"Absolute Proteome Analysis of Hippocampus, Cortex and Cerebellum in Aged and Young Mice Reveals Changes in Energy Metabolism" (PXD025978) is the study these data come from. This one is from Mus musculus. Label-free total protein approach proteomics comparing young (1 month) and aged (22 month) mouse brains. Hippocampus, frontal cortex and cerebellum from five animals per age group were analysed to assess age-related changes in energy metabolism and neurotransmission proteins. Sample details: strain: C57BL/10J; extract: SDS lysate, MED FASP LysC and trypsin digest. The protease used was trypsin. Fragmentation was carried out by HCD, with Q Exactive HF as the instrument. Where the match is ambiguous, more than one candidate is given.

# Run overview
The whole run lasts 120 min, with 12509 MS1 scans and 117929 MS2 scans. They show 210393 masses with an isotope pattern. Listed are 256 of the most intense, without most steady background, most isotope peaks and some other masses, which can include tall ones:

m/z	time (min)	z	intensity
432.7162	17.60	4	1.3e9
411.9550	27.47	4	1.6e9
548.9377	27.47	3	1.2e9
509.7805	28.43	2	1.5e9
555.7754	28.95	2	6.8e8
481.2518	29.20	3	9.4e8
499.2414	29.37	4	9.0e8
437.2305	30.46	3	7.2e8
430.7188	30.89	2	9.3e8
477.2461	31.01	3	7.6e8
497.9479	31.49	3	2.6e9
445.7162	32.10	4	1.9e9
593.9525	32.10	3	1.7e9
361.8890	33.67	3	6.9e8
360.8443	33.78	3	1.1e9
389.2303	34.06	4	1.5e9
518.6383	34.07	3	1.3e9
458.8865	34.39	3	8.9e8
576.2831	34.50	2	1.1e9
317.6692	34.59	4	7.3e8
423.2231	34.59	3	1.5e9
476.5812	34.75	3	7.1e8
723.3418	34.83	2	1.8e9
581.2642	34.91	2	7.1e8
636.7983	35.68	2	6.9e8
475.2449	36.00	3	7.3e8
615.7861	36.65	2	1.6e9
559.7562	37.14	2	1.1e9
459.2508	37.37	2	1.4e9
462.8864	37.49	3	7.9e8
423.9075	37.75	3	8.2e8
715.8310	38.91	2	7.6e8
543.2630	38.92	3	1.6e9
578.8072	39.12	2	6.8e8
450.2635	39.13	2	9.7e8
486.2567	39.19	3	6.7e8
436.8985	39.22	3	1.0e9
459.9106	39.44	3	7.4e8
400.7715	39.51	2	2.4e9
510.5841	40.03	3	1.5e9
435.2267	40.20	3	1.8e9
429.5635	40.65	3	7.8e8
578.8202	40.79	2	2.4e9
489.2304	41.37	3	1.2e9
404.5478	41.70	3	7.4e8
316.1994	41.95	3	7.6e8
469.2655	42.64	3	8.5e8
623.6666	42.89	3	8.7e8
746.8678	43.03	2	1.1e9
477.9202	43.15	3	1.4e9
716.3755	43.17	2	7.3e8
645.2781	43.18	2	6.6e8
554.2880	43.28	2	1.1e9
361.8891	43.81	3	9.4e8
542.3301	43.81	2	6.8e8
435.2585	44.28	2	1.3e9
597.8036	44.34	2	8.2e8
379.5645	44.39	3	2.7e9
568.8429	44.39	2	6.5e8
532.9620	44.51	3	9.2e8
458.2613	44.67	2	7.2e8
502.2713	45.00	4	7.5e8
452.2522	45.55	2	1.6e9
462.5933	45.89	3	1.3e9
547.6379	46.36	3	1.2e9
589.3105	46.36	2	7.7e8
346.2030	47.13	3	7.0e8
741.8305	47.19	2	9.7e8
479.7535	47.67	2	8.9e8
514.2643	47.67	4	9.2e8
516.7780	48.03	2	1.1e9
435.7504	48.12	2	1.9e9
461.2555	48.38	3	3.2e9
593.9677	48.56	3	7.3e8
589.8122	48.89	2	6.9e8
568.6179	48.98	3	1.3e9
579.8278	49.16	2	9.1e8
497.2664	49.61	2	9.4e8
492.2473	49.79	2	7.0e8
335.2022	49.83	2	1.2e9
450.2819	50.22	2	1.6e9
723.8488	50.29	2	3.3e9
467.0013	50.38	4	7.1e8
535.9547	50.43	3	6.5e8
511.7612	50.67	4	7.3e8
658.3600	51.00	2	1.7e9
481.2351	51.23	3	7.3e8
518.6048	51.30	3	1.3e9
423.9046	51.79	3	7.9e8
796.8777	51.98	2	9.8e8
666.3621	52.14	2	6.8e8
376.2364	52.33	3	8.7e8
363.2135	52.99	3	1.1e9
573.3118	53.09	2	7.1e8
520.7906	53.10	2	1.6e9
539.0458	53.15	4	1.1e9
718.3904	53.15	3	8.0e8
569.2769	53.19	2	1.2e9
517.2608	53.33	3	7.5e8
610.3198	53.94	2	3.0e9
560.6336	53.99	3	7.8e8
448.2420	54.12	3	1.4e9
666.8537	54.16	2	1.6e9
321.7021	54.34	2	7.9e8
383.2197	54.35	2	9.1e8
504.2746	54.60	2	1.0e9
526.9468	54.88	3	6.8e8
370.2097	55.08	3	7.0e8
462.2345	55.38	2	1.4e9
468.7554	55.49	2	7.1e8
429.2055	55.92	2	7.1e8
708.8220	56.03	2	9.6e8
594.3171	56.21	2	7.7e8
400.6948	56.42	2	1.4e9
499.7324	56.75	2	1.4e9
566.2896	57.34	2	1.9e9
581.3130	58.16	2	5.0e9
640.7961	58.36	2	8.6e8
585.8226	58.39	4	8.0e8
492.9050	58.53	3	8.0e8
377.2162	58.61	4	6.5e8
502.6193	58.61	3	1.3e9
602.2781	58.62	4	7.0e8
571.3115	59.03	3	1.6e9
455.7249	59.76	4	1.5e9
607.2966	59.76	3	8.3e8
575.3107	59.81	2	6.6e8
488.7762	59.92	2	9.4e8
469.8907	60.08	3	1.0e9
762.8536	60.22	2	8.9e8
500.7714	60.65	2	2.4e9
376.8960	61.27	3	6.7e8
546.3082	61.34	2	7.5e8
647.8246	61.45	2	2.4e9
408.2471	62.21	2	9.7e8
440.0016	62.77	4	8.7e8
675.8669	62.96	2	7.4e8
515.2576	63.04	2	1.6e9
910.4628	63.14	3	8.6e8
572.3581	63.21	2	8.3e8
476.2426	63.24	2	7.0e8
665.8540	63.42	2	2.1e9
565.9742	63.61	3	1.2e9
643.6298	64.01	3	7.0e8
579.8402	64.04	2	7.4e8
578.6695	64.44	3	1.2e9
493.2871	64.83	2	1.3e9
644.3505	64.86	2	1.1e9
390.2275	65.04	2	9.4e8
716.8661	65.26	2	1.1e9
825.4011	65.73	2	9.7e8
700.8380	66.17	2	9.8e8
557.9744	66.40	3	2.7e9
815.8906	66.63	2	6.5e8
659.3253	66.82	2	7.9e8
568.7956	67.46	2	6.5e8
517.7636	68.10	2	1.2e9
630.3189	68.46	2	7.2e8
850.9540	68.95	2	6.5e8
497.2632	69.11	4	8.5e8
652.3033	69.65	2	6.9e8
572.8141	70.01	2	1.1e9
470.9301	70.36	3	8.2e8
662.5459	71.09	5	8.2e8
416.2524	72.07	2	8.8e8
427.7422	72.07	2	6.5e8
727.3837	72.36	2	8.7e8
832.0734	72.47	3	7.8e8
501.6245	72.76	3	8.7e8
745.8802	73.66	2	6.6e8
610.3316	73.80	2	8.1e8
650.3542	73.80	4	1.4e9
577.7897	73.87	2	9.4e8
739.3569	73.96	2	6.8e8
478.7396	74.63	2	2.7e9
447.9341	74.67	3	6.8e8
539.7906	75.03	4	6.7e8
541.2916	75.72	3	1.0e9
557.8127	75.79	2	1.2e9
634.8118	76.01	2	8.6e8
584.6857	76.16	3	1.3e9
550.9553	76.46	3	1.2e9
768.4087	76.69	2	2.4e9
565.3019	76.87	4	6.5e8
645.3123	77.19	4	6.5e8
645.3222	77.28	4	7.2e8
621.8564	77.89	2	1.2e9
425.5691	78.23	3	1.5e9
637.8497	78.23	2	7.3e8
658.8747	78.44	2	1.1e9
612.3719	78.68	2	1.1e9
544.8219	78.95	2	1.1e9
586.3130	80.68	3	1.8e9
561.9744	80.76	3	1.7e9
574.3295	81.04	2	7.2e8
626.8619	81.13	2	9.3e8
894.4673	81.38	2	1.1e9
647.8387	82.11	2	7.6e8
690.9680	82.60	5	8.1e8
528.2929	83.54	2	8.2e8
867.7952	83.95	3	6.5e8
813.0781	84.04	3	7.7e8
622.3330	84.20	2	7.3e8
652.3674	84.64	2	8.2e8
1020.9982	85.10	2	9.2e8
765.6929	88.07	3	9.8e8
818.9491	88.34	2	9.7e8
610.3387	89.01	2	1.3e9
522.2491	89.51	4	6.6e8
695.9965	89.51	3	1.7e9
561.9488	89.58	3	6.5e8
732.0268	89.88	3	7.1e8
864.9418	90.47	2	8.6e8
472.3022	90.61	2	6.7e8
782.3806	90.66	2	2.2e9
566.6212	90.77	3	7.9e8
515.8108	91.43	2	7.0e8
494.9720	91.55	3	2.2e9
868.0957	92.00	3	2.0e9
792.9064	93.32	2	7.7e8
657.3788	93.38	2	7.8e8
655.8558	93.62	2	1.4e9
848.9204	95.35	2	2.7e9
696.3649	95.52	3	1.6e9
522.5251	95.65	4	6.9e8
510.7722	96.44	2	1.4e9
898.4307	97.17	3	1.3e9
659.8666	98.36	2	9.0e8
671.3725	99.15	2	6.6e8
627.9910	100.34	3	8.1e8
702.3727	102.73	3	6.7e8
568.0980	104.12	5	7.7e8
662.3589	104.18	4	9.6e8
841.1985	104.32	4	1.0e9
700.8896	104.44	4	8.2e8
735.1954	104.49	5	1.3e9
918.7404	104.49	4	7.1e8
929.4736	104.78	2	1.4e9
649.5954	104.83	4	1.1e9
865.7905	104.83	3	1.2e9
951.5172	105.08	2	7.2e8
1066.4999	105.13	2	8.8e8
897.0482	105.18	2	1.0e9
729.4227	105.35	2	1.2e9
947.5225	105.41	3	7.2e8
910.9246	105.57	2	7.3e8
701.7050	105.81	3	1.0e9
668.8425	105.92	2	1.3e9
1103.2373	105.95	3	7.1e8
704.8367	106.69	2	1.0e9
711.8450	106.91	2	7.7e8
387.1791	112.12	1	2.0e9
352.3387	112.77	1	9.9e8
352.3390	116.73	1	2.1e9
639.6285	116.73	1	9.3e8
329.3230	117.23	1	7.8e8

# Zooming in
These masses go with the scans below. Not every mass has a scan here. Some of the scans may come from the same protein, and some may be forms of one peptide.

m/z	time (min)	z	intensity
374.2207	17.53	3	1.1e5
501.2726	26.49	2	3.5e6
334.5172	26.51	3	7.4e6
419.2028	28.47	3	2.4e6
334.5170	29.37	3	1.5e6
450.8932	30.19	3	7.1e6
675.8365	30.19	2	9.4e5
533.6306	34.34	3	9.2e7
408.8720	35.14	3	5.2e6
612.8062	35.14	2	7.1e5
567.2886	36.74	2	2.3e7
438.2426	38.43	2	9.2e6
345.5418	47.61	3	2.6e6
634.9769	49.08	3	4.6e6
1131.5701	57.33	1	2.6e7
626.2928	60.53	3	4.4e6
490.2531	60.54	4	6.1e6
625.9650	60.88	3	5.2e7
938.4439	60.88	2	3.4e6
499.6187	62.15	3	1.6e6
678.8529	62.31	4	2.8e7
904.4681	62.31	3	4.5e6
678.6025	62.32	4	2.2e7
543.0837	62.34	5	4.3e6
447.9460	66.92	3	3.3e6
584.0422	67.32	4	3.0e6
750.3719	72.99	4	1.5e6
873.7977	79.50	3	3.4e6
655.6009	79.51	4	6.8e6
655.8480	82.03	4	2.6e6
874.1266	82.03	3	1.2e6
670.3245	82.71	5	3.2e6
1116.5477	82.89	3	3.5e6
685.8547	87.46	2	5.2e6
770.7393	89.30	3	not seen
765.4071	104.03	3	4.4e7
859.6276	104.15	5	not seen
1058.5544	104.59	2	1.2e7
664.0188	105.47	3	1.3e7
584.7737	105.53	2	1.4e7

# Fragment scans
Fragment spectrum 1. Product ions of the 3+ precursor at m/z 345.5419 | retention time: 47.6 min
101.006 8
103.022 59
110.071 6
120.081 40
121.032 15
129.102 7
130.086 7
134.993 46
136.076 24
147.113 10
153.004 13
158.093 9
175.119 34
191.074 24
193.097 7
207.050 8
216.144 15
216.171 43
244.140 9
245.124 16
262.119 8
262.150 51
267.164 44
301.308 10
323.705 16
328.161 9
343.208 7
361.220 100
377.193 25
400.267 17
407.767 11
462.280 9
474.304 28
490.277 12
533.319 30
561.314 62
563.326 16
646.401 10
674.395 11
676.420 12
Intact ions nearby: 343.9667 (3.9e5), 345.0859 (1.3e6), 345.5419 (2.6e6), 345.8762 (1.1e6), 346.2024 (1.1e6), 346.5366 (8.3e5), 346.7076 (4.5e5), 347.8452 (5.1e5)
Peak assignments: {"y3": 361.220, "b5": 561.314, "y2": 262.150, "y1": 175.119, "a5": 533.319, "y4": 474.304, "b3": 377.193, "imm. Y": 136.076, "y2-NH3": 245.124, "b4": 490.277, "y7(2+)": 407.767, "b6": 674.395, "a6": 646.401, "y2-H2O": 244.140, "a4": 462.280, "y1-NH3": 158.093, "a2": 193.097, "y3-H2O": 343.208}
Possible peptides:
  GYRLAIVSR [near certain, 99%]

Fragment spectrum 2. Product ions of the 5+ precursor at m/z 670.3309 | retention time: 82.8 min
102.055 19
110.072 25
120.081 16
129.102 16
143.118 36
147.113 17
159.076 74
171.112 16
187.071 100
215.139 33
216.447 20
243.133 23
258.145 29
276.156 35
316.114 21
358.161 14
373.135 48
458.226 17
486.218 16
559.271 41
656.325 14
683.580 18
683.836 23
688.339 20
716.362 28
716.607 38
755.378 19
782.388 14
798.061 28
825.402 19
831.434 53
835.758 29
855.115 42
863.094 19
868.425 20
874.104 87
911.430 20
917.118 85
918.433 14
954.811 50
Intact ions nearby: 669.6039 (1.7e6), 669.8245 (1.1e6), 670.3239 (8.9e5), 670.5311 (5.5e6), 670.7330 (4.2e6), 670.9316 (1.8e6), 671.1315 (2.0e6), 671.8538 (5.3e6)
Peak assignments: {"b2": 187.071, "y23(3+)": 874.104, "y24(3+)": 917.118, "a2": 159.076, "y25(3+)": 954.811, "b4": 373.135, "y5": 559.271, "internal GI-CO": 143.118, "y2": 276.156, "internal LE-CO": 215.139, "y22(3+)": 835.758, "y2-H2O": 258.145, "y21(3+)": 798.061, "imm. H": 110.072, "internal LE": 243.133, "b3": 316.114, "y20(3+)": 755.378, "imm. E": 102.055, "y1": 147.113, "a5": 458.226, "y1-H2O": 129.102, "b5": 486.218, "internal GI": 171.112, "internal LED": 358.161}
Possible peptides:
  DAEGILEDLQSYRGAGHEIREAIQHPADEK [very likely, 90%]

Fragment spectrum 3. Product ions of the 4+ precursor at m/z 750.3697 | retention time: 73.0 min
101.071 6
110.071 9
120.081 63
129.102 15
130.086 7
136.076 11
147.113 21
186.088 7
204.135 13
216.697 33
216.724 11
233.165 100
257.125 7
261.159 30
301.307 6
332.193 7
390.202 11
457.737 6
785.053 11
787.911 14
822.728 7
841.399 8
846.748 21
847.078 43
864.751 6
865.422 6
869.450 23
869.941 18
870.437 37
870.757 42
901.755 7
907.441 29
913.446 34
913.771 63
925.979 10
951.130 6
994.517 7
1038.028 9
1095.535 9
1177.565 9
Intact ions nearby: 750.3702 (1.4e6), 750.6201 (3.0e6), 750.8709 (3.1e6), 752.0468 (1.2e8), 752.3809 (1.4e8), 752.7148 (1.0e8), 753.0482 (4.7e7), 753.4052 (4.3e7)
Peak assignments: {"a2": 233.165, "imm. F": 120.081, "b23(3+) isotope": 847.078, "y24(3+)": 870.437, "y25(3+)": 913.446, "b2": 261.159, "y16(2+)": 869.450, "b23(3+)": 846.748, "y1": 147.113, "y1-H2O": 129.102, "y15(2+)": 787.911, "y2": 204.135, "y21(3+)": 785.053, "b3": 390.202, "imm. Y": 136.076, "y17(2+)": 925.979, "y20(2+)": 1095.535, "y19(2+)": 1038.028, "imm. H": 110.071, "y18(2+)": 994.517, "y1-NH3": 130.086, "internal AGQ": 257.125, "y3": 332.193, "internal GQ": 186.088, "imm. Q": 101.071, "y26(3+)": 951.130}
Possible peptides:
  FIEAGQYN[+0.9840]SHLYGTSVQSVREVAEQGK [very likely, 85%]
  FIEAGQYNSHLYGTSVQSVREVAEQGK picked at isotope +1 [long shot, 5%]
The extra dalton could be deamidation or an isotope peak.

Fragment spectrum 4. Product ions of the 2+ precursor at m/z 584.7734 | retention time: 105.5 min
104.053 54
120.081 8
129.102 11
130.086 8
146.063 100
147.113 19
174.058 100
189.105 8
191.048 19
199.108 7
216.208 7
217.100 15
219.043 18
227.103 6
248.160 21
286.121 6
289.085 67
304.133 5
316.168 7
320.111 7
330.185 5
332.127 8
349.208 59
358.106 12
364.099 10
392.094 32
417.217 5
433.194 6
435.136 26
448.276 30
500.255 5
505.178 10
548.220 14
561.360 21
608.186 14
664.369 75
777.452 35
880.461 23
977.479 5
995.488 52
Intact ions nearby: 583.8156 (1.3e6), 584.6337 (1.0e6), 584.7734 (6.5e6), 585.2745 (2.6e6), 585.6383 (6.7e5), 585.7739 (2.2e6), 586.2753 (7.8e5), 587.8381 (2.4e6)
Peak assignments: {"a1": 146.063, "b1": 174.058, "y6": 664.369, "b2": 289.085, "y3": 349.208, "imm. M": 104.053, "y9": 995.488, "y7": 777.452, "b3": 392.094, "y4": 448.276, "internal DCLC": 435.136, "y8": 880.461, "y2": 248.160, "y5": 561.360, "internal DC-CO": 191.048, "y1": 147.113, "internal DC": 219.043, "internal CL": 217.100, "b5": 608.186, "y1-H2O": 129.102, "a3": 364.099, "b4": 505.178, "y1-NH3": 130.086, "internal CL-CO": 189.105, "internal DCL": 332.127, "internal CIV": 316.168, "internal CLC": 320.111, "internal CLCI": 433.194, "y9-H2O": 977.479, "internal CIVT": 417.217, "internal LCI": 330.185}
Possible peptides:
  [+42.0106]-MDCLCIVTTK [near certain, 99%]

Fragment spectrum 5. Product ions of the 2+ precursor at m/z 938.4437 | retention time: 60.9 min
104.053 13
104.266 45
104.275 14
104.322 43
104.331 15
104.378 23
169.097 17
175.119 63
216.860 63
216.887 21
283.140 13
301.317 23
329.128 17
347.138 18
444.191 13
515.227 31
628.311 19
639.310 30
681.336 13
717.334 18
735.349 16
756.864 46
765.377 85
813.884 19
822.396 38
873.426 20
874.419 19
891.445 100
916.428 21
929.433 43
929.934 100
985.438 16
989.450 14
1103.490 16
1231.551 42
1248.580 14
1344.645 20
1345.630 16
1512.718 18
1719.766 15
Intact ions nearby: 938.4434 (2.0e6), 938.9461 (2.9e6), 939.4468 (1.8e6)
Peak assignments: {"y6": 891.445, "p-NH3(2+)": 929.934, "y12(2+)": 765.377, "y1": 175.119, "y12-NH3(2+)": 756.864, "p-H2O(2+)": 929.433, "y9-NH3": 1231.551, "y13(2+)": 822.396, "b5": 515.227, "internal PAIQND": 639.310, "y6-NH3": 874.419, "b6": 628.311, "y13-NH3(2+)": 813.884, "y12-NH3": 1512.718, "b3": 347.138, "internal PA": 169.097, "b3-H2O": 329.128, "y8-NH3": 1103.490, "b9": 985.438, "y7-NH3": 989.450, "y9": 1248.580, "internal NPA": 283.140, "imm. M": 104.053, "b4": 444.191, "y10(2+)": 681.336}
Possible peptides:
  MTNPAIQNDFSYYRR [near certain, 99%]

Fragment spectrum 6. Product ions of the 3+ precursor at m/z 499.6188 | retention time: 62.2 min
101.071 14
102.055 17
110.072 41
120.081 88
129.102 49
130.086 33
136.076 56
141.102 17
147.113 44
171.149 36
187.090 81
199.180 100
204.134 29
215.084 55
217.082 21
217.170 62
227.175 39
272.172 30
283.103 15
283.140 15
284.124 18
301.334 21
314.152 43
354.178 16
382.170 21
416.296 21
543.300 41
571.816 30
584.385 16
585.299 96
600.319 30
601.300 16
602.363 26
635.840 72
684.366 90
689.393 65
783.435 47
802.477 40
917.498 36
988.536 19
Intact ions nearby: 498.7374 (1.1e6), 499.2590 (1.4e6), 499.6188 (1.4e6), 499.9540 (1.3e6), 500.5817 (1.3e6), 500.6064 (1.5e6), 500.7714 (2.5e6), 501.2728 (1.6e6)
Peak assignments: {"a2": 199.180, "y13(2+)": 635.840, "y6": 689.393, "y1-H2O": 129.102, "y1": 147.113, "y10(2+)": 543.300, "y7": 802.477, "b2": 227.175, "y8": 917.498, "y1-NH3": 130.086, "y11(2+)": 571.816, "y12(2+)": 600.319, "y5": 602.363, "y3": 416.296, "y9": 988.536, "internal PAD": 284.124, "imm. E": 102.055, "internal AGGP": 283.140}
Possible peptides:
  ILAGGPADLSGELRK [near certain, 99%]

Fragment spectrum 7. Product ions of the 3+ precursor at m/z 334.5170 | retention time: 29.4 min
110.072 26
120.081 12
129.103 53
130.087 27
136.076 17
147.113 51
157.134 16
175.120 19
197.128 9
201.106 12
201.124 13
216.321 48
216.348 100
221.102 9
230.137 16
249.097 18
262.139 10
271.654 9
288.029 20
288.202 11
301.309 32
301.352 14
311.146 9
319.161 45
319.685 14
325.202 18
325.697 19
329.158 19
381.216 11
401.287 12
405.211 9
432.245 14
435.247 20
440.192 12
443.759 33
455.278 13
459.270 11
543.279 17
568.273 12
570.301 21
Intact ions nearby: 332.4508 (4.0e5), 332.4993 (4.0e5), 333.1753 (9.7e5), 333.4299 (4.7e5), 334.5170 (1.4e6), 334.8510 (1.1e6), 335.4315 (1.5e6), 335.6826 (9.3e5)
Peak assignments: {"y1-H2O": 129.103, "y1": 147.113, "y3": 319.161, "y8(2+)": 443.759, "y1-NH3": 130.087, "b5": 570.301, "y8-NH3(2+)": 435.247, "b3": 329.158, "y5-NH3": 543.279, "y4": 432.245, "y2": 262.139, "b3-H2O": 311.146, "y5-H2O(2+)": 271.654}
Possible peptides:
  DGRLQIGDK [near certain, 99%]

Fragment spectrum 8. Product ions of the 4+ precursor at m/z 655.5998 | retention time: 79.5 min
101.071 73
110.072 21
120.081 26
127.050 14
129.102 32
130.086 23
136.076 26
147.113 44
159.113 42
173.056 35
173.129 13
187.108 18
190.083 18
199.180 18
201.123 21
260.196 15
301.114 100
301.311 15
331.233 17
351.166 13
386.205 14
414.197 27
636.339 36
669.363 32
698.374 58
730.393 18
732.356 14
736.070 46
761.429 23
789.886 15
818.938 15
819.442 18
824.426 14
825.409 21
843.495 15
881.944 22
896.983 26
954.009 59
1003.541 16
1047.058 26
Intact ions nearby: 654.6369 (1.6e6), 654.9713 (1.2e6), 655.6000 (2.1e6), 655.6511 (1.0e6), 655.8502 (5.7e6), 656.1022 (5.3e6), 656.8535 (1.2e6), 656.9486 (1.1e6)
Peak assignments: {"b3": 301.114, "imm. Q": 101.071, "y18(2+)": 954.009, "y20(3+)": 698.374, "y21(3+)": 736.070, "y1": 147.113, "internal SV-CO": 159.113, "y18(3+)": 636.339, "b2": 173.056, "y19(3+)": 669.363, "y1-H2O": 129.102, "b4": 414.197, "y17(2+)": 896.983, "y20(2+)": 1047.058, "y1-NH3": 130.086, "y14(2+)": 761.429, "internal LS": 201.123, "imm. H": 110.072, "internal SV": 187.108, "y15(2+) isotope": 819.442, "y3": 331.233, "y19(2+)": 1003.541, "y8": 843.495, "y2": 260.196, "y15(2+)": 818.938, "a4": 386.205, "internal LS-CO": 173.129}
Possible peptides:
  GDQILSVNGVDLRNASHEQAAIALK [near certain, 99%]

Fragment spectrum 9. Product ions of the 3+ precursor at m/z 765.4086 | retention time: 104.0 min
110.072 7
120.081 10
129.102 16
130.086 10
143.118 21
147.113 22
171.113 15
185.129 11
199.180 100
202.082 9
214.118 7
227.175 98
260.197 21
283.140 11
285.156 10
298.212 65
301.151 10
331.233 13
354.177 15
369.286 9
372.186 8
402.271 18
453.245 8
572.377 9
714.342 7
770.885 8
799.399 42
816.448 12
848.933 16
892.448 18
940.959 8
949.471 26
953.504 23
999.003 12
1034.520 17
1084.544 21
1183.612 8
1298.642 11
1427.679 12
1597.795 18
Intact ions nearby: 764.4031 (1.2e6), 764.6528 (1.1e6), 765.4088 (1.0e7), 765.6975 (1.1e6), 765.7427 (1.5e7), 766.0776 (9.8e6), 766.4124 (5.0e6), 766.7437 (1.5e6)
Peak assignments: {"a2": 199.180, "b2": 227.175, "b3": 298.212, "y15(2+)": 799.399, "y18(2+)": 949.471, "y9": 953.504, "y1": 147.113, "y2": 260.197, "internal AV-CO": 143.118, "y10": 1084.544, "y17(2+)": 892.448, "y4": 402.271, "y15": 1597.795, "y20(2+)": 1034.520, "y1-H2O": 129.102, "y16(2+)": 848.933, "internal AV": 171.113, "y3": 331.233, "y19(2+)": 999.003, "y13": 1427.679, "y8": 816.448, "y12": 1298.642, "internal LA": 185.129, "internal VNS-H2O": 283.140, "internal VNS": 301.151, "y1-NH3": 130.086, "internal AVN": 285.156, "internal NS": 202.082, "y6": 572.377, "internal AVNS": 372.186, "y18-NH3(2+)": 940.959, "y11": 1183.612, "y14(2+)": 770.885, "internal VN": 214.118, "imm. H": 110.072, "y13(2+)": 714.342}
Possible peptides:
  ILAVNSVGLEDVMHEDAVAALK [near certain, 99%]

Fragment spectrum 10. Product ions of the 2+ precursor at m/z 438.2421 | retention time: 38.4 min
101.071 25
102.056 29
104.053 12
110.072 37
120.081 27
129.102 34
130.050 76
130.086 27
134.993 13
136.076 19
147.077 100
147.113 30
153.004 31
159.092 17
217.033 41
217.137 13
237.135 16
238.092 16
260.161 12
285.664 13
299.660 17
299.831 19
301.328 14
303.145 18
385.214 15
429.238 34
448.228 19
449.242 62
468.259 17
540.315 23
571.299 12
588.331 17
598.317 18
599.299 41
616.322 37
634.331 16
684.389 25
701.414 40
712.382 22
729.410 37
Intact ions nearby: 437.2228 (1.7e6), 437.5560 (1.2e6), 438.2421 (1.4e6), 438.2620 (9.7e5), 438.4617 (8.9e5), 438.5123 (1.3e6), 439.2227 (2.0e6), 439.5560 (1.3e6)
Peak assignments: {"y1": 147.077, "y1-NH3": 130.050, "b5-NH3": 599.299, "a6": 701.414, "b5": 616.322, "b6": 729.410, "p-H2O(2+)": 429.238, "a1": 101.071, "b6-NH3": 712.382, "b5-H2O": 598.317, "a5": 588.331, "b5-H2O(2+)": 299.660, "b4-NH3": 468.259, "y5": 634.331, "y2": 260.161, "imm. M": 104.053}
Possible peptides:
  QIRSMLQ [likely, 80%]

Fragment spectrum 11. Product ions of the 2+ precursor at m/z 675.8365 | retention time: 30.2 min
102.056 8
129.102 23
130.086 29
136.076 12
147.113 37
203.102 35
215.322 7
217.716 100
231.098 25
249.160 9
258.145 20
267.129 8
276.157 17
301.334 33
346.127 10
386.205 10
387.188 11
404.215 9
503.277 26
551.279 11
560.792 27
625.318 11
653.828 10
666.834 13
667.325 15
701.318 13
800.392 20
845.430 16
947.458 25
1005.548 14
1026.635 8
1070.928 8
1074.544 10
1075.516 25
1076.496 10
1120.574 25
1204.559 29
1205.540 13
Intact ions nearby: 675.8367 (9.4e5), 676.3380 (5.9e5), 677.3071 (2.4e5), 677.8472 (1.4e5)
Peak assignments: {"y1": 147.113, "a2": 203.102, "b10": 1204.559, "y1-NH3": 130.086, "y9(2+)": 560.792, "y8(2+)": 503.277, "b9": 1075.516, "y9": 1120.574, "b2": 231.098, "b8": 947.458, "y1-H2O": 129.102, "y2-H2O": 258.145, "b7": 800.392, "y2": 276.157, "p-NH3(2+)": 667.325, "y8": 1005.548, "p-H2O(2+)": 666.834, "b6": 701.318, "y10(2+)": 625.318, "y4": 551.279, "y3-NH3": 387.188, "b3": 346.127, "y3-H2O": 386.205, "y3": 404.215, "imm. E": 102.056}
Possible peptides:
  TEDAQRVFQEK [near certain, 99%]

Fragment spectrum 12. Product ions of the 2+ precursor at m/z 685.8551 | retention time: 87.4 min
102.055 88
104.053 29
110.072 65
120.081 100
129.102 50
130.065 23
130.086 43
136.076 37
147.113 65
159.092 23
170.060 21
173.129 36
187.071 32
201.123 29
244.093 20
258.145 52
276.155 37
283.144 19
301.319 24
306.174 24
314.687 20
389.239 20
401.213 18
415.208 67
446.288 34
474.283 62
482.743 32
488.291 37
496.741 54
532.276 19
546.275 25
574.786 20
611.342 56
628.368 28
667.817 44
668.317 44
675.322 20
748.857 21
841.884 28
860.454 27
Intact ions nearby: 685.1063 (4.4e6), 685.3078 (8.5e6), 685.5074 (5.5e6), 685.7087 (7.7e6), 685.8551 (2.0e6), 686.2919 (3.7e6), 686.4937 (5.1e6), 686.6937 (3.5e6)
Peak assignments: {"imm. F": 120.081, "imm. E": 102.055, "y1": 147.113, "y1-H2O": 129.102, "y1-NH3": 130.086, "imm. Y": 136.076, "y4": 488.291, "a2": 173.129, "imm. M": 104.053, "b2": 201.123, "y8": 860.454}
Possible peptides:
  SLFYAEATPMLK [likely, 75%]

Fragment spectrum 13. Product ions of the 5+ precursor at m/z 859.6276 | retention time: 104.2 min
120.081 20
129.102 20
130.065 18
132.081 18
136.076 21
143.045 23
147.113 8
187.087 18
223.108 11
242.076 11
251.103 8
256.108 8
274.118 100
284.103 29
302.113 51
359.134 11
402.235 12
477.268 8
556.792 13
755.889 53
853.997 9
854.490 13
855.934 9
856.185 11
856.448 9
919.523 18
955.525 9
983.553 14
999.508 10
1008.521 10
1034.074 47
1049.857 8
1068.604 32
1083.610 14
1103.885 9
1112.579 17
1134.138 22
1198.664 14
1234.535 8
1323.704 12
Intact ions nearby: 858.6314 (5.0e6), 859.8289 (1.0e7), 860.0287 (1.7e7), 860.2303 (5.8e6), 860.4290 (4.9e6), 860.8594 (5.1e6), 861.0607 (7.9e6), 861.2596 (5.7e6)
Peak assignments: {"a2": 274.118, "b2": 302.113, "y18(2+)": 1034.074, "b2-H2O": 284.103, "y20(2+)": 1134.138, "imm. Y": 136.076, "y1-H2O": 129.102, "y16(2+)": 919.523, "y19(2+)": 1083.610, "y17(2+)": 983.553, "y21(2+)": 1198.664, "y4": 402.235, "y23(2+)": 1323.704, "b3": 359.134, "internal SY-CO": 223.108, "y15(2+)": 853.997, "internal SY": 251.103, "y1": 147.113}
Possible peptides:
  DWGSSSGSQGREDSVLSYETVTQMEVHYARPIIILGPTK [very likely, 90%]

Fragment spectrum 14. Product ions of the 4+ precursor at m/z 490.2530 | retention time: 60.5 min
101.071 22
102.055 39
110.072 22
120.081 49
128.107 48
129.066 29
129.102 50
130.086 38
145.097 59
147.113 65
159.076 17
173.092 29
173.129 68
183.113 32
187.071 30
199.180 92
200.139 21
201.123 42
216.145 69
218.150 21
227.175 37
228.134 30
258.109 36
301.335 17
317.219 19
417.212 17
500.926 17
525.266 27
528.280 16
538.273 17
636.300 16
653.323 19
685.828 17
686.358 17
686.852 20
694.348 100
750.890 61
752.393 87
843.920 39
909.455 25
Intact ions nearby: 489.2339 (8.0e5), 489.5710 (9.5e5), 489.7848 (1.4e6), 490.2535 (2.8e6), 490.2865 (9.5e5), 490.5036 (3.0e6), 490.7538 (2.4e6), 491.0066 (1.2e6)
Peak assignments: {"y13(2+)": 694.348, "a2": 173.129, "y1": 147.113, "y14(2+)": 750.890, "internal TA-CO": 145.097, "y1-H2O": 129.102, "imm. F": 120.081, "b2": 201.123, "y16(2+)": 843.920, "imm. E": 102.055, "y1-NH3": 130.086, "internal AGE": 258.109, "b2-H2O": 183.113, "internal LGG": 228.134, "internal GE": 187.071, "internal TA": 173.092, "internal AG": 129.066, "b11(2+)": 525.266, "y8": 909.455, "internal AG-CO": 101.071, "imm. H": 110.072, "y2": 218.150, "y2-H2O": 200.139, "y3": 317.219, "internal GE-CO": 159.076, "y14(3+)": 500.926, "y13-NH3(2+)": 685.828}
Possible peptides:
  VTAGELGGNHLAFRCDVAK [very likely, 90%]

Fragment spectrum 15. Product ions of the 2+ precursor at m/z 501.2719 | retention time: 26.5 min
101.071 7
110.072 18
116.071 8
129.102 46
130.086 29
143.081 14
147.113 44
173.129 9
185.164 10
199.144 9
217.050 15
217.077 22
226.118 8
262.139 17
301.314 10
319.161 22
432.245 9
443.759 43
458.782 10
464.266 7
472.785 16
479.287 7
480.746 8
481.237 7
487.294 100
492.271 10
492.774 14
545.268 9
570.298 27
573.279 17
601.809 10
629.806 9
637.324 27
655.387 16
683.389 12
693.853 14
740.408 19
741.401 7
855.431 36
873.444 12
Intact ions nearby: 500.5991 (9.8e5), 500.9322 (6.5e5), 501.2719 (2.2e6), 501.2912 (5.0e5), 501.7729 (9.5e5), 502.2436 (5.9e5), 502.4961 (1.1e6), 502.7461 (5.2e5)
Same neutral mass as scan 7, in a different charge state, but 3 min earlier. Recurring here: that scan's b5, y1, y2, y3, y4 and y8(2+).
Peak assignments: {"y1-H2O": 129.102, "y1": 147.113, "y8(2+)": 443.759, "b8": 855.431, "y1-NH3": 130.086, "b5": 570.298, "y3": 319.161, "b7": 740.408, "y2": 262.139, "a6": 655.387, "b6": 683.389, "p-H2O(2+)": 492.271, "y4": 432.245, "imm. Q": 101.071}
Possible peptides:
  DGRLQIGDK [near certain, 99%]

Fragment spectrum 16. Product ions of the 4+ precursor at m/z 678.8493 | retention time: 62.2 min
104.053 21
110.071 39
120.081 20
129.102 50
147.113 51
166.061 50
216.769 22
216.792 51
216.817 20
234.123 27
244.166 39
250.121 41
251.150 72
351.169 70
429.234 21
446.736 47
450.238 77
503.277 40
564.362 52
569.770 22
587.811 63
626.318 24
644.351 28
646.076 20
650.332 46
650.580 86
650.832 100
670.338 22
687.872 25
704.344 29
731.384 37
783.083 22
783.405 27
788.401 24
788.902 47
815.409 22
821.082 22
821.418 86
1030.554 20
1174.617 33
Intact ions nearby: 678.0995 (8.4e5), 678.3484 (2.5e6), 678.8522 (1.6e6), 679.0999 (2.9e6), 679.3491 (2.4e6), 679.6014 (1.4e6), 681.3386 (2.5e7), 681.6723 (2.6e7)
Peak assignments: {"y24(4+) isotope": 650.832, "y24(4+)": 650.580, "y23(3+)": 821.418, "b2": 251.150, "y12(2+)": 587.811, "y1": 147.113, "y1-H2O": 129.102, "y16(2+)": 788.902, "b7(2+)": 446.736, "y19(3+)": 650.332, "b8(2+)": 503.277, "y2": 244.166, "imm. H": 110.071, "y15(2+)": 731.384, "y12": 1174.617, "b12-H2O(2+)": 704.344, "y13(2+)": 644.351, "y14(2+)": 687.872, "b10(2+)": 626.318, "y22(3+)": 783.083, "imm. M": 104.053, "y10": 1030.554}
Possible peptides:
  IHDLREQLMN[+0.9840]SSLGSGTASLRSNPK [near certain, 98%]

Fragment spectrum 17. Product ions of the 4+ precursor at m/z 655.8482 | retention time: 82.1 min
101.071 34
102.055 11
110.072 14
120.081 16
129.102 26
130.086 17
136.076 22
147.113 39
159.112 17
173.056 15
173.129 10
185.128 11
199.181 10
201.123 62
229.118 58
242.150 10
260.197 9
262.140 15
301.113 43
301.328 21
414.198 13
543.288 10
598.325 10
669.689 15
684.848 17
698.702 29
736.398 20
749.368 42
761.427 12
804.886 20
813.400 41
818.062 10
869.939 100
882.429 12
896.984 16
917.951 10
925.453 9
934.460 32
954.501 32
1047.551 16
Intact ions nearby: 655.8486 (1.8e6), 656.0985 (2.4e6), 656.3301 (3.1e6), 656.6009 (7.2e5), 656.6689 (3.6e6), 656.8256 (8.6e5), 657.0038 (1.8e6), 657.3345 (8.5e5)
Against scan 8, this peptide measures about 0.99 Da heavier. Recurring here: that scan's b2, b3, b4, y1, y2, y14(2+) and y17(2+). Moved by the same mass, divided by the ion's charge: scan 8's y18(2+) to 954.501, y19(3+) to 669.689, y20(2+) to 1047.551, y20(3+) to 698.702, y21(3+) to 736.398.
Peak assignments: {"b3": 301.113, "y1": 147.113, "imm. Q": 101.071, "y18(2+)": 954.501, "y20(3+)": 698.702, "y1-H2O": 129.102, "y21(3+)": 736.398, "y1-NH3": 130.086, "y20(2+)": 1047.551, "y17(2+)": 896.984, "b2": 173.056, "y19(3+)": 669.689, "imm. H": 110.072, "b4": 414.198, "y14(2+)": 761.427, "imm. E": 102.055, "y17(3+)": 598.325, "y2": 260.197}
Possible peptides:
  GDQILSVN[+0.9840]GVDLRNASHEQAAIALK [very likely, 90%]

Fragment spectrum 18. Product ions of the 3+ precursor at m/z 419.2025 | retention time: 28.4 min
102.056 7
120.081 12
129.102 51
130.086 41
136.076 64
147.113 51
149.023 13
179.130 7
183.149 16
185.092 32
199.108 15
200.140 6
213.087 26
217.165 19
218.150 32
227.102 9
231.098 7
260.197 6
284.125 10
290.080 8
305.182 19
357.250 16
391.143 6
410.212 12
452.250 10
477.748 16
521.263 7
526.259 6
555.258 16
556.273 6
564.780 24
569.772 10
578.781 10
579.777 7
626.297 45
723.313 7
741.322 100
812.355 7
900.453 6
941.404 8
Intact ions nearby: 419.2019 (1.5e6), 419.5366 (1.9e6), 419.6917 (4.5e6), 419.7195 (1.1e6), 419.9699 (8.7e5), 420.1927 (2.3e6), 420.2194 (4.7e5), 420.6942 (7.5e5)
Peak assignments: {"imm. Y": 136.076, "y1-H2O": 129.102, "y1": 147.113, "y1-NH3": 130.086, "y2": 218.150, "a2": 199.108, "imm. F": 120.081, "b2": 227.102, "y9(2+)": 579.777, "imm. E": 102.056, "y7": 900.453, "y2-H2O": 200.140}
Possible peptides:
  PEEYSRFEAK [near certain, 99%]

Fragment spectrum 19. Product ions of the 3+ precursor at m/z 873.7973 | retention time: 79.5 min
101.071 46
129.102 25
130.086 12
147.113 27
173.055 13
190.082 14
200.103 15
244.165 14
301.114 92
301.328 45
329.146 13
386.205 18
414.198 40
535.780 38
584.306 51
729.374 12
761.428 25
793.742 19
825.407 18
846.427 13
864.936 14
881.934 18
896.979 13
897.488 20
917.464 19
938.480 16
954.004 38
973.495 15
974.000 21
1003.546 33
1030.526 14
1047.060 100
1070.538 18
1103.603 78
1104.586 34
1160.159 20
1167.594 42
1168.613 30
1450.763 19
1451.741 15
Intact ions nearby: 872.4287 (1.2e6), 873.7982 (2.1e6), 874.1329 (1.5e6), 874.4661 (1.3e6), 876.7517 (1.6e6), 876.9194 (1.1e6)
Same neutral mass as scan 8, in a different charge state and at about the same time. Recurring here: that scan's b3, b4, y1, y14(2+), y17(2+), y18(2+), y19(2+) and y20(2+).
Peak assignments: {"y20(2+)": 1047.060, "b3": 301.114, "y21(2+)": 1103.603, "imm. Q": 101.071, "b4": 414.198, "y18(2+)": 954.004, "y19(2+)": 1003.546, "y1": 147.113, "y14(2+)": 761.428, "y1-H2O": 129.102, "y17(2+) isotope": 897.488, "a4": 386.205, "internal QA": 200.103, "y17(2+)": 896.979, "internal EQA": 329.146, "b2": 173.055, "y1-NH3": 130.086}
Possible peptides:
  GDQILSVNGVDLRNASHEQAAIALK [very likely, 90%]

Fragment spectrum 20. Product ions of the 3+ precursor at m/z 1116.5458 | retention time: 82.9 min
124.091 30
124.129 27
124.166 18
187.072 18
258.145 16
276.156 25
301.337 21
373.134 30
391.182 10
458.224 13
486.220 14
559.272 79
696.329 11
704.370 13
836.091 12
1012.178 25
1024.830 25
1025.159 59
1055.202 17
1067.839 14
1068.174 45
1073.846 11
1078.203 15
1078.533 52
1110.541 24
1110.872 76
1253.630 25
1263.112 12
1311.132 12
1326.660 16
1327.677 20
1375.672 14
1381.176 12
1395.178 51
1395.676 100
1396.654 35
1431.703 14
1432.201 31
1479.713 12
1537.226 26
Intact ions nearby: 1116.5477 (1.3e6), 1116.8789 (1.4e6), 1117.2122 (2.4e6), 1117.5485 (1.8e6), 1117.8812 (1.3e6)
Same neutral mass as scan 2, at another charge and at about the same time. Recurring here: that scan's b2, b4, b5, y2 and y5.
Peak assignments: {"b25(2+) isotope": 1395.676, "y5": 559.272, "p-NH3(3+)": 1110.872, "y29(3+) isotope": 1078.533, "b25(2+)": 1395.178, "y25(2+) isotope": 1432.201, "b4": 373.134, "b23-H2O(2+)": 1253.630, "y2": 276.156, "p-H2O(3+)": 1110.541, "b2": 187.072, "y2-H2O": 258.145, "b24(2+)": 1326.660, "y29(3+)": 1078.203, "b5": 486.220, "y25(2+)": 1431.703, "a5": 458.224, "y26-NH3(2+)": 1479.713, "y6": 696.329, "y3": 391.182}
Possible peptides:
  DAEGILEDLQSYRGAGHEIREAIQHPADEK [toss-up, 60%]

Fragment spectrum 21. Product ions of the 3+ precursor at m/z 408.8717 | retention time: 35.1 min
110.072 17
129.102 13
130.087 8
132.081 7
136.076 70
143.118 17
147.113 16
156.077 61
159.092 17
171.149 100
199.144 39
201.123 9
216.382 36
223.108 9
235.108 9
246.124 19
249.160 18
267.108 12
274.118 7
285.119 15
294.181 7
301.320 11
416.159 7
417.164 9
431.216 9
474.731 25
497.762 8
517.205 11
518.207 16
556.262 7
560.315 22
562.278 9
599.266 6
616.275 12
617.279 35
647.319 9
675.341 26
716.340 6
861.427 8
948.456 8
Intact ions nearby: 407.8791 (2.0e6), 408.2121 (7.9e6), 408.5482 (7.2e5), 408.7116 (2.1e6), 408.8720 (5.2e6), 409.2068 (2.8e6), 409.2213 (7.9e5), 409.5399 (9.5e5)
Peak assignments: {"imm. Y": 136.076, "y5": 675.341, "y7(2+)": 474.731, "y4": 560.315, "a2": 249.160, "imm. W": 159.092, "y1": 147.113, "y1-H2O": 129.102, "internal SWDQ": 517.205, "y6(2+)": 431.216, "y7": 948.456, "y1-NH3": 130.087, "y6": 861.427, "y8(2+)": 556.262}
Possible peptides:
  LYSWDQREK [near certain, 99%]

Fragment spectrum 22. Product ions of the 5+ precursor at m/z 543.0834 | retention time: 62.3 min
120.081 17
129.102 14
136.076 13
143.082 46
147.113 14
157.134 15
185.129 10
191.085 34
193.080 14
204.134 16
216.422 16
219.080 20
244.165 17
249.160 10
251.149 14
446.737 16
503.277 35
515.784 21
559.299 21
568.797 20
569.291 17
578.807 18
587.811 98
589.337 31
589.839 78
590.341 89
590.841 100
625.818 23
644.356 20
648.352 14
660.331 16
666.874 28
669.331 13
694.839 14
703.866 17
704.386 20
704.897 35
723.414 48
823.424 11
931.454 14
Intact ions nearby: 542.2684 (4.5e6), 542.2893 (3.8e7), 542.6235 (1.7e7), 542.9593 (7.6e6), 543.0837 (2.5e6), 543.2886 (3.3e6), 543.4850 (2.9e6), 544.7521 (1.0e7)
Against scan 16, the neutral mass is about 0.99 Da lighter. Shared peaks include scan 16's b2, b7(2+), b8(2+), y1, y2, y12(2+) and y13(2+). Moved by the same mass, divided by the ion's charge: that scan's b10(2+) to 625.818.
Peak assignments: {"y12(2+)": 587.811, "b8(2+)": 503.277, "b10(2+)": 625.818, "y10(2+)": 515.784, "y11(2+)": 559.299, "y13(2+)": 644.356, "b9(2+)": 568.797, "y12-H2O(2+)": 578.807, "y2": 244.165, "b11-H2O(2+)": 660.331, "b7(2+)": 446.737, "y1": 147.113, "y1-H2O": 129.102, "b2": 251.149, "b11(2+)": 669.331, "b23(3+)": 823.424}
Possible peptides:
  IHDLREQLMNSSLGSGTASLRSNPK [near certain, 99%]

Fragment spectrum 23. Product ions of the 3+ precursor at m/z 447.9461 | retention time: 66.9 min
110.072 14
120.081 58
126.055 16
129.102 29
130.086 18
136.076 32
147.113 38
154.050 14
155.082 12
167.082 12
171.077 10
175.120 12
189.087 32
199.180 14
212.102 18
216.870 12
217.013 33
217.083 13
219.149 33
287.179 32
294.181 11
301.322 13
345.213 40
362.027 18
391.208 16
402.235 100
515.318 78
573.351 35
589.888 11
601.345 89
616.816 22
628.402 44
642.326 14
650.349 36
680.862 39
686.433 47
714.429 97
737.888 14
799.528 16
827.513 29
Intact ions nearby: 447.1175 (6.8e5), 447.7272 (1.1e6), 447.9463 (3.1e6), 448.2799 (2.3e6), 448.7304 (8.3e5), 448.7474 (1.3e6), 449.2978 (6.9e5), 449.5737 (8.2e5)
Peak assignments: {"y4": 402.235, "b6": 714.429, "b5": 601.345, "y5": 515.318, "a6": 686.433, "y6": 628.402, "y3": 345.213, "y1": 147.113, "a5": 573.351, "imm. Y": 136.076, "y1-H2O": 129.102, "b7": 827.513, "y1-NH3": 130.086, "b3": 391.208, "internal GP": 155.082, "y11(2+)": 589.888}
Possible peptides:
  YARPIIILGPTK [near certain, 99%]

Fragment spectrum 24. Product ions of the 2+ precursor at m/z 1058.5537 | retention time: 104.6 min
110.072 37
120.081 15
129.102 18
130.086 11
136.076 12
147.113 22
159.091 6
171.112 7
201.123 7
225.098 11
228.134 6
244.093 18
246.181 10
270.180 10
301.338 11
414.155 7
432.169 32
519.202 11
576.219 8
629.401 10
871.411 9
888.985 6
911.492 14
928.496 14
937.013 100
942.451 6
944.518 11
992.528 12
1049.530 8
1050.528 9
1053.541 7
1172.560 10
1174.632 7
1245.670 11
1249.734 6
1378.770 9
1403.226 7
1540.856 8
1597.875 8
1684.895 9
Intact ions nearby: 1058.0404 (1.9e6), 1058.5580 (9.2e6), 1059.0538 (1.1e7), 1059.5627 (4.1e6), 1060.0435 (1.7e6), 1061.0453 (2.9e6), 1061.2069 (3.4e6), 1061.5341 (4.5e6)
Peak assignments: {"y17(2+)": 937.013, "y1": 147.113, "y1-H2O": 129.102, "b2": 244.093, "y17-NH3(2+)": 928.496, "y18-NH3(2+)": 992.528, "imm. Y": 136.076, "y1-NH3": 130.086, "y12": 1378.770, "y11": 1249.734}
Possible peptides:
  DQPPNSVEGLLNALRYTTK [toss-up, 60%]

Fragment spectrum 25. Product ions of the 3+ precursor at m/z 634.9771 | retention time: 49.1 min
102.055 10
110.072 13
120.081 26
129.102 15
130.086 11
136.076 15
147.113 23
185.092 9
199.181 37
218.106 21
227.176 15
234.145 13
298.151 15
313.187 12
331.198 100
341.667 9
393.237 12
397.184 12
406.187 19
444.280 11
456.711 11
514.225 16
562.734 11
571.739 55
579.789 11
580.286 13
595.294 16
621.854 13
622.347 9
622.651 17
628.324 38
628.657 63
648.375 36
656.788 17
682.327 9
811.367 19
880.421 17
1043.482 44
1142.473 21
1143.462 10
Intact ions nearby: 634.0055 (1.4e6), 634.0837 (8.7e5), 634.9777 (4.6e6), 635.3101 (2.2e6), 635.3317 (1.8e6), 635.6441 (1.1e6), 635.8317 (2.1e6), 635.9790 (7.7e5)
Peak assignments: {"y3": 331.198, "b10(2+)": 571.739, "y6": 648.375, "b2-NH3(2+)": 120.081, "y1": 147.113, "b10": 1142.473, "b7": 811.367, "b7(2+)": 406.187, "b12(2+)": 656.788, "b5": 595.294, "b9(2+)": 514.225, "b5(2+)": 298.151, "y1-H2O": 129.102, "y2": 234.145, "imm. H": 110.072, "b7-H2O(2+)": 397.184, "b3": 393.237, "y3-H2O": 313.187, "b10-H2O(2+)": 562.734, "y1-NH3": 130.086, "y4": 444.280, "b8(2+)": 456.711, "imm. E": 102.055, "b6": 682.327, "internal PS": 185.092, "b6(2+)": 341.667}
Possible peptides:
  RVHSDSETDDIGFIPSK [near certain, 99%]

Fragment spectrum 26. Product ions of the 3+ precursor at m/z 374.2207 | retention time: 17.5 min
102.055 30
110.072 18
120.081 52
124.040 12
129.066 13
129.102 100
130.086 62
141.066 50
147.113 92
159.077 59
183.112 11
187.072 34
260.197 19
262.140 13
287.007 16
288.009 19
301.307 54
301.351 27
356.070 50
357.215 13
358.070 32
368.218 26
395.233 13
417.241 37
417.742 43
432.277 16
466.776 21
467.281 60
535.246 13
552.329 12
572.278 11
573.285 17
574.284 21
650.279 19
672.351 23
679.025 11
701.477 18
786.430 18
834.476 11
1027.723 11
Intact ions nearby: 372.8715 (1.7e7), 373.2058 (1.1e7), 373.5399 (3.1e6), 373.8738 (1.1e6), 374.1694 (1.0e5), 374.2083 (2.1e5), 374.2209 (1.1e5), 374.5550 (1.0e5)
Peak assignments: no ion series assigned
Possible peptides: no reliable match

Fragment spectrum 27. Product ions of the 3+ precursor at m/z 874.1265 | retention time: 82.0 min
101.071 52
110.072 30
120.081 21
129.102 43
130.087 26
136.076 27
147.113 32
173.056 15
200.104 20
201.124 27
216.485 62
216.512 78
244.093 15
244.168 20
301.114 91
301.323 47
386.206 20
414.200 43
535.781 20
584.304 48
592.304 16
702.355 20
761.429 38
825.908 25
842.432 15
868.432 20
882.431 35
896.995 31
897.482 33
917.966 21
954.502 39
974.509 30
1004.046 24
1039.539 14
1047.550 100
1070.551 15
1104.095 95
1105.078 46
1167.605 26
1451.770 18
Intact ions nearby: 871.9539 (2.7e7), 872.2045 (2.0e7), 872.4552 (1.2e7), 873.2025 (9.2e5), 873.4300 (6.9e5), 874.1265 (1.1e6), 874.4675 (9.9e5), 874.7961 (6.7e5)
Same neutral mass as scan 17, at another charge and at about the same time. The peaks in common include scan 17's b2, b3, b4, y1, y14(2+), y17(2+), y18(2+) and y20(2+).
Peak assignments: {"y20(2+)": 1047.550, "y21(2+)": 1104.095, "b3": 301.114, "imm. Q": 101.071, "b4": 414.200, "y1-H2O": 129.102, "y18(2+)": 954.502, "y14(2+)": 761.429, "y1": 147.113, "y17(2+)": 896.995, "imm. H": 110.072, "internal LS": 201.124, "y1-NH3": 130.087, "y19(2+)": 1004.046, "internal QA": 200.104, "a4": 386.206, "b2": 173.056, "internal DQ": 244.093}
Possible peptides:
  GDQILSVN[+0.9840]GVDLRNASHEQAAIALK [likely, 80%]

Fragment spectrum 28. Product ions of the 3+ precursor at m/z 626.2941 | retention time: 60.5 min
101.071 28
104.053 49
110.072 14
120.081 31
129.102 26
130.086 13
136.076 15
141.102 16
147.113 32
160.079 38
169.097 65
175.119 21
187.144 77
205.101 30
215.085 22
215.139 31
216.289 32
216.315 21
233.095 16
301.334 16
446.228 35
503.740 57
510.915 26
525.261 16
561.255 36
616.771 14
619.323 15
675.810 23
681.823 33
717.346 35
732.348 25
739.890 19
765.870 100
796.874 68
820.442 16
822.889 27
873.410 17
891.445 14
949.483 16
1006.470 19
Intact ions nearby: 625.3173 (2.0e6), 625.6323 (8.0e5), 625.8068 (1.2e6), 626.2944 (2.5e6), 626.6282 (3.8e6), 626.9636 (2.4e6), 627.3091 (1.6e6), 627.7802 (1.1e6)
Compared with scan 5, the neutral mass is about 0.99 Da heavier. The peaks in common include scan 5's y1 and y6. Moved by the same mass, divided by the ion's charge: that scan's y10(2+) to 681.823, y12(2+) to 765.870, y13(2+) to 822.889.
Peak assignments: {"y12(2+)": 765.870, "internal PA": 169.097, "y7(2+)": 503.740, "imm. M": 104.053, "y8(2+)": 561.255, "y11(2+)": 717.346, "y6(2+)": 446.228, "y10(2+)": 681.823, "imm. F": 120.081, "a2": 205.101, "imm. Q": 101.071, "y13(2+)": 822.889, "y12(3+)": 510.915, "b2-H2O": 215.085, "y1": 175.119, "y7": 1006.470, "y14(2+)": 873.410, "b2": 233.095, "internal PA-CO": 141.102, "imm. Y": 136.076, "y9-NH3(2+)": 616.771, "y6": 891.445}
Possible peptides:
  MTNPAIQN[+0.9840]DFSYYRR [near certain, 99%]

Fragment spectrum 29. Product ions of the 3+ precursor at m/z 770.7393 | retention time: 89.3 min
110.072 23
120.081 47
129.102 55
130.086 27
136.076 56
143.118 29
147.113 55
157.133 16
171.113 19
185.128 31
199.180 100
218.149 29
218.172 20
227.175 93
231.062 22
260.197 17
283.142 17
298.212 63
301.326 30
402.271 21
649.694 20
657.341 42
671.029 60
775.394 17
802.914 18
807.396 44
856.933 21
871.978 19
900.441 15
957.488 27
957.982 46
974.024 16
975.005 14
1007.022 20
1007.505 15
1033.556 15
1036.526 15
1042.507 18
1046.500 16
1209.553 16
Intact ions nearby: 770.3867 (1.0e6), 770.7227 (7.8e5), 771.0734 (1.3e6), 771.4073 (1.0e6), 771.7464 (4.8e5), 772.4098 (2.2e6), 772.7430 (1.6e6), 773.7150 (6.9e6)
Compared with scan 9, the neutral mass is about 15.99 Da heavier. Shared peaks include scan 9's b2, b3, y1, y2 and y4. Moved by the same mass, divided by the ion's charge: scan 9's y15(2+) to 807.396, y16(2+) to 856.933, y17(2+) to 900.441.
Peak assignments: {"a2": 199.180, "b2": 227.175, "b3": 298.212, "y1-H2O": 129.102, "y1": 147.113, "y15(2+)": 807.396, "y1-NH3": 130.086, "imm. H": 110.072, "y4": 402.271, "y16(2+)": 856.933, "y15-CH4SO(2+)": 775.394, "y2": 260.197, "y17(2+)": 900.441}
Possible peptides:
  ILAVNSVGLEDVM[+15.9949]HEDAVAALK [very likely, 90%]

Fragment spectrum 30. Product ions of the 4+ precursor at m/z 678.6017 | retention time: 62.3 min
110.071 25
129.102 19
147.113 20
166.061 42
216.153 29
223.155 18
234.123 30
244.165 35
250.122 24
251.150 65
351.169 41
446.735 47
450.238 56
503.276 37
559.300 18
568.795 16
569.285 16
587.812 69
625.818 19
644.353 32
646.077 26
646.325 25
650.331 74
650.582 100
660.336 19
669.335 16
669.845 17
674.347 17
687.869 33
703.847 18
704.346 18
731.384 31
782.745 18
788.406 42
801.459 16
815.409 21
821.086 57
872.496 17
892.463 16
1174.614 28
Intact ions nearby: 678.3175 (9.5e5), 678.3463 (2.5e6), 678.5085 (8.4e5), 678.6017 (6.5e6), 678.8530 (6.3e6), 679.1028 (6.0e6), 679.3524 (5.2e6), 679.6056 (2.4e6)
Same neutral mass as scan 22, in a different charge state and at about the same time. Recurring here: scan 22's b9(2+), b10(2+), b11(2+), y1, y2, y11(2+), y12(2+) and y13(2+).
Peak assignments: {"y24(4+) isotope": 650.582, "y24(4+)": 650.331, "y12(2+)": 587.812, "b2": 251.150, "y23(3+)": 821.086, "b7(2+)": 446.735, "y16(2+)": 788.406, "b8(2+)": 503.276, "y2": 244.165, "y14(2+)": 687.869, "y13(2+)": 644.353, "y15(2+)": 731.384, "y12": 1174.614, "imm. H": 110.071, "y1": 147.113, "b10(2+)": 625.818, "y1-H2O": 129.102, "b12-H2O(2+) isotope": 704.346, "y22(3+)": 782.745, "y11(2+)": 559.300, "a2": 223.155, "b12-H2O(2+)": 703.847, "y8": 872.496, "p-NH3(4+)": 674.347, "b7": 892.463, "y7": 801.459, "b11(2+)": 669.335, "b9(2+)": 568.795}
Possible peptides:
  IHDLREQLMNSSLGSGTASLRSNPK [near certain, 99%]

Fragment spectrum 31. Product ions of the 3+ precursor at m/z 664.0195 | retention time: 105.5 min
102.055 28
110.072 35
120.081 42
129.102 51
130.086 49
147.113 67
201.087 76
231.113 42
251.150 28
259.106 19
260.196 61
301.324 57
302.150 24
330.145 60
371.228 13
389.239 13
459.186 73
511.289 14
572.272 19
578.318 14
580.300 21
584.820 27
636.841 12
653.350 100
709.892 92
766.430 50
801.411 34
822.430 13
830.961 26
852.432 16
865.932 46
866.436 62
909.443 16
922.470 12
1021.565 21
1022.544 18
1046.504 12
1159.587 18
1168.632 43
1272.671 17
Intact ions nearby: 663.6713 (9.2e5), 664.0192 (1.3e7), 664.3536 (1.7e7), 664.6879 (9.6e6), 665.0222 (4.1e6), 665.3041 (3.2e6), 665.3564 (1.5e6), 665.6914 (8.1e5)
Peak assignments: {"y10(2+)": 653.350, "y11(2+)": 709.892, "internal AE": 201.087, "b4": 459.186, "y1": 147.113, "b14(2+) isotope": 866.436, "y2": 260.196, "b3": 330.145, "y1-H2O": 129.102, "y12(2+)": 766.430, "y1-NH3": 130.086, "b14(2+)": 865.932, "y9": 1168.632, "imm. F": 120.081, "a2": 231.113, "imm. H": 110.072, "b13(2+)": 801.411, "imm. E": 102.055, "internal LH": 251.150, "y9(2+)": 584.820, "y13(2+)": 830.961, "a3": 302.150, "y8": 1021.565, "b5": 572.272, "b2": 259.106, "y8(2+)": 511.289, "y3-H2O": 371.228, "y3": 389.239, "b15(2+)": 922.470}
Possible peptides:
  [-17.0265]-QFAEILHFTLRFDELK [near certain, 99%]

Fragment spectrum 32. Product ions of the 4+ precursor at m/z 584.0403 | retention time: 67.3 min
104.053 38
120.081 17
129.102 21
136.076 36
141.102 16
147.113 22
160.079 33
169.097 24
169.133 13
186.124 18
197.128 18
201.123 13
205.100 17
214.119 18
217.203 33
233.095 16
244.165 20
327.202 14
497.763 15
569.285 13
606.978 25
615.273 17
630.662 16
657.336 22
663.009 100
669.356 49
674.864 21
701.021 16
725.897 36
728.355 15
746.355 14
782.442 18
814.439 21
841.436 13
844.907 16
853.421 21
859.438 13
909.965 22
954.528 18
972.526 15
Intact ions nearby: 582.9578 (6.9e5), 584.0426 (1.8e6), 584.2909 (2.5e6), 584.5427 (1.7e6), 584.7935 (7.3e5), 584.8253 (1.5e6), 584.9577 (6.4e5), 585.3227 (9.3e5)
Compared with scan 28, the neutral mass is about 456.27 Da heavier. Recurring here: that scan's b2. Shifted by that mass, divided by the ion's charge: scan 28's y10(2+) to 909.965 (y14(2+) here), y12(3+) to 663.009 (y16(3+) here).
Peak assignments: {"y16(3+)": 663.009, "imm. M": 104.053, "imm. Y": 136.076, "y14(3+)": 606.978, "internal PA": 169.097, "y14(2+)": 909.965, "y10(2+)": 674.864, "y13(2+)": 853.421, "a2": 205.100, "imm. F": 120.081, "y13-NH3(2+)": 844.907, "internal PA-CO": 141.102, "y17(3+)": 701.021, "b2": 233.095, "y15(3+)": 630.662, "y13(3+)": 569.285, "internal LS": 201.123}
Possible peptides:
  MTNPAIQNDFSYYRRTLSR [very likely, 90%]

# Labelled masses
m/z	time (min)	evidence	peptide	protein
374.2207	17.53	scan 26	not assigned	-
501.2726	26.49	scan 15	DGRLQIGDK	Dlg4
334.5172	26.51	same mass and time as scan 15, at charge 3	DGRLQIGDK	Dlg4
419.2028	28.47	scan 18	PEEYSRFEAK	Dlg4 (or a close relative)
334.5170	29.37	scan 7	DGRLQIGDK	Dlg4
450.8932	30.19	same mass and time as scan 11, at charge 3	TEDAQRVFQEK	Rp2
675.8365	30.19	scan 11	TEDAQRVFQEK	Rp2
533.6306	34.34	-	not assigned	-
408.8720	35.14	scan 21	LYSWDQREK	Rp2
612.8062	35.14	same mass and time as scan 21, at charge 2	LYSWDQREK	Rp2
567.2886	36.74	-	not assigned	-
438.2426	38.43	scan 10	QIRSMLQ (uncertain)	Cyrib, if the peptide is right
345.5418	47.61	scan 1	GYRLAIVSR	Cbr4
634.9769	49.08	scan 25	RVHSDSETDDIGFIPSK	Dlg4
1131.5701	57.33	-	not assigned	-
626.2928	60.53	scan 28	MTNPAIQN[+0.9840]DFSYYRR	Cyrib
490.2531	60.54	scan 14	VTAGELGGNHLAFRCDVAK	Cbr4
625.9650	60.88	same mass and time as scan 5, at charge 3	MTNPAIQNDFSYYRR	Cyrib
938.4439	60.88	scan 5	MTNPAIQNDFSYYRR	Cyrib
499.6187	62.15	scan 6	ILAGGPADLSGELRK	Dlg4 (or a close relative)
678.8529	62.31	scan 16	IHDLREQLMN[+0.9840]SSLGSGTASLRSNPK	Dlg4
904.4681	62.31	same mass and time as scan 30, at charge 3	IHDLREQLMNSSLGSGTASLRSNPK	Dlg4
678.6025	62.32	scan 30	IHDLREQLMNSSLGSGTASLRSNPK	Dlg4
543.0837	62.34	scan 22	IHDLREQLMNSSLGSGTASLRSNPK	Dlg4
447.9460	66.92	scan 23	YARPIIILGPTK	Dlg4
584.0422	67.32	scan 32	MTNPAIQNDFSYYRRTLSR	Cyrib
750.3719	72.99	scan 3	FIEAGQYN[+0.9840]SHLYGTSVQSVREVAEQGK	Dlg4
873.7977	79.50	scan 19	GDQILSVNGVDLRNASHEQAAIALK	Dlg4
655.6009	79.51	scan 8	GDQILSVNGVDLRNASHEQAAIALK	Dlg4
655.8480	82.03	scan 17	GDQILSVN[+0.9840]GVDLRNASHEQAAIALK	Dlg4
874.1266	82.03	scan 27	GDQILSVN[+0.9840]GVDLRNASHEQAAIALK (uncertain)	Dlg4, if the peptide is right
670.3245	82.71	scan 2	DAEGILEDLQSYRGAGHEIREAIQHPADEK	Cyrib
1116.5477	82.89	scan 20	DAEGILEDLQSYRGAGHEIREAIQHPADEK (uncertain)	Cyrib, if the peptide is right
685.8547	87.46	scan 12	SLFYAEATPMLK (uncertain)	Cyrib (or a close relative), if the peptide is right
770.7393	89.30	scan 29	ILAVNSVGLEDVM[+15.9949]HEDAVAALK	Dlg4
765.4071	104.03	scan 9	ILAVNSVGLEDVMHEDAVAALK	Dlg4
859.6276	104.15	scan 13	DWGSSSGSQGREDSVLSYETVTQMEVHYARPIIILGPTK	Dlg4
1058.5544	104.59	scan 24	DQPPNSVEGLLNALRYTTK (uncertain)	Cyrib, if the peptide is right
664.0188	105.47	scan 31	[-17.0265]-QFAEILHFTLRFDELK	Cyrib
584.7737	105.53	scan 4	[+42.0106]-MDCLCIVTTK	Dlg4

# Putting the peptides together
- Scans 1 and 14: 2 peptides of 3-oxoacyl-[acyl-carrier-protein] reductase (Cbr4, Q91VT4). These scans cover residues 26-34 and 41-59 of its 236 residues.
- Scans 2, 5, 28, 31 and 32: 4 peptides of CYFIP-related Rac1 interactor B (Cyrib, Q921M7). These scans cover residues 45-74 and 131-165 of its 324 residues. Scans 10, 12, 20 and 24 may belong here too.
- Scans 3, 4, 6, 7, 8, 9, 13, 15, 16, 17, 18, 19, 22, 23, 25, 29 and 30: 11 peptides of Disks large homolog 4 (Dlg4, Q62108). These scans cover residues 1-10, 203-233, 341-380, 394-428, 475-491, 506-544 and 598-624 of its 724 residues. 2 of the peptides could also come from a close relative. Scan 27 may belong here too.
- Scans 11 and 21: 2 peptides of Protein XRP2 (Rp2, Q9EPK2). These scans cover residues 23-31 and 271-281 of its 347 residues.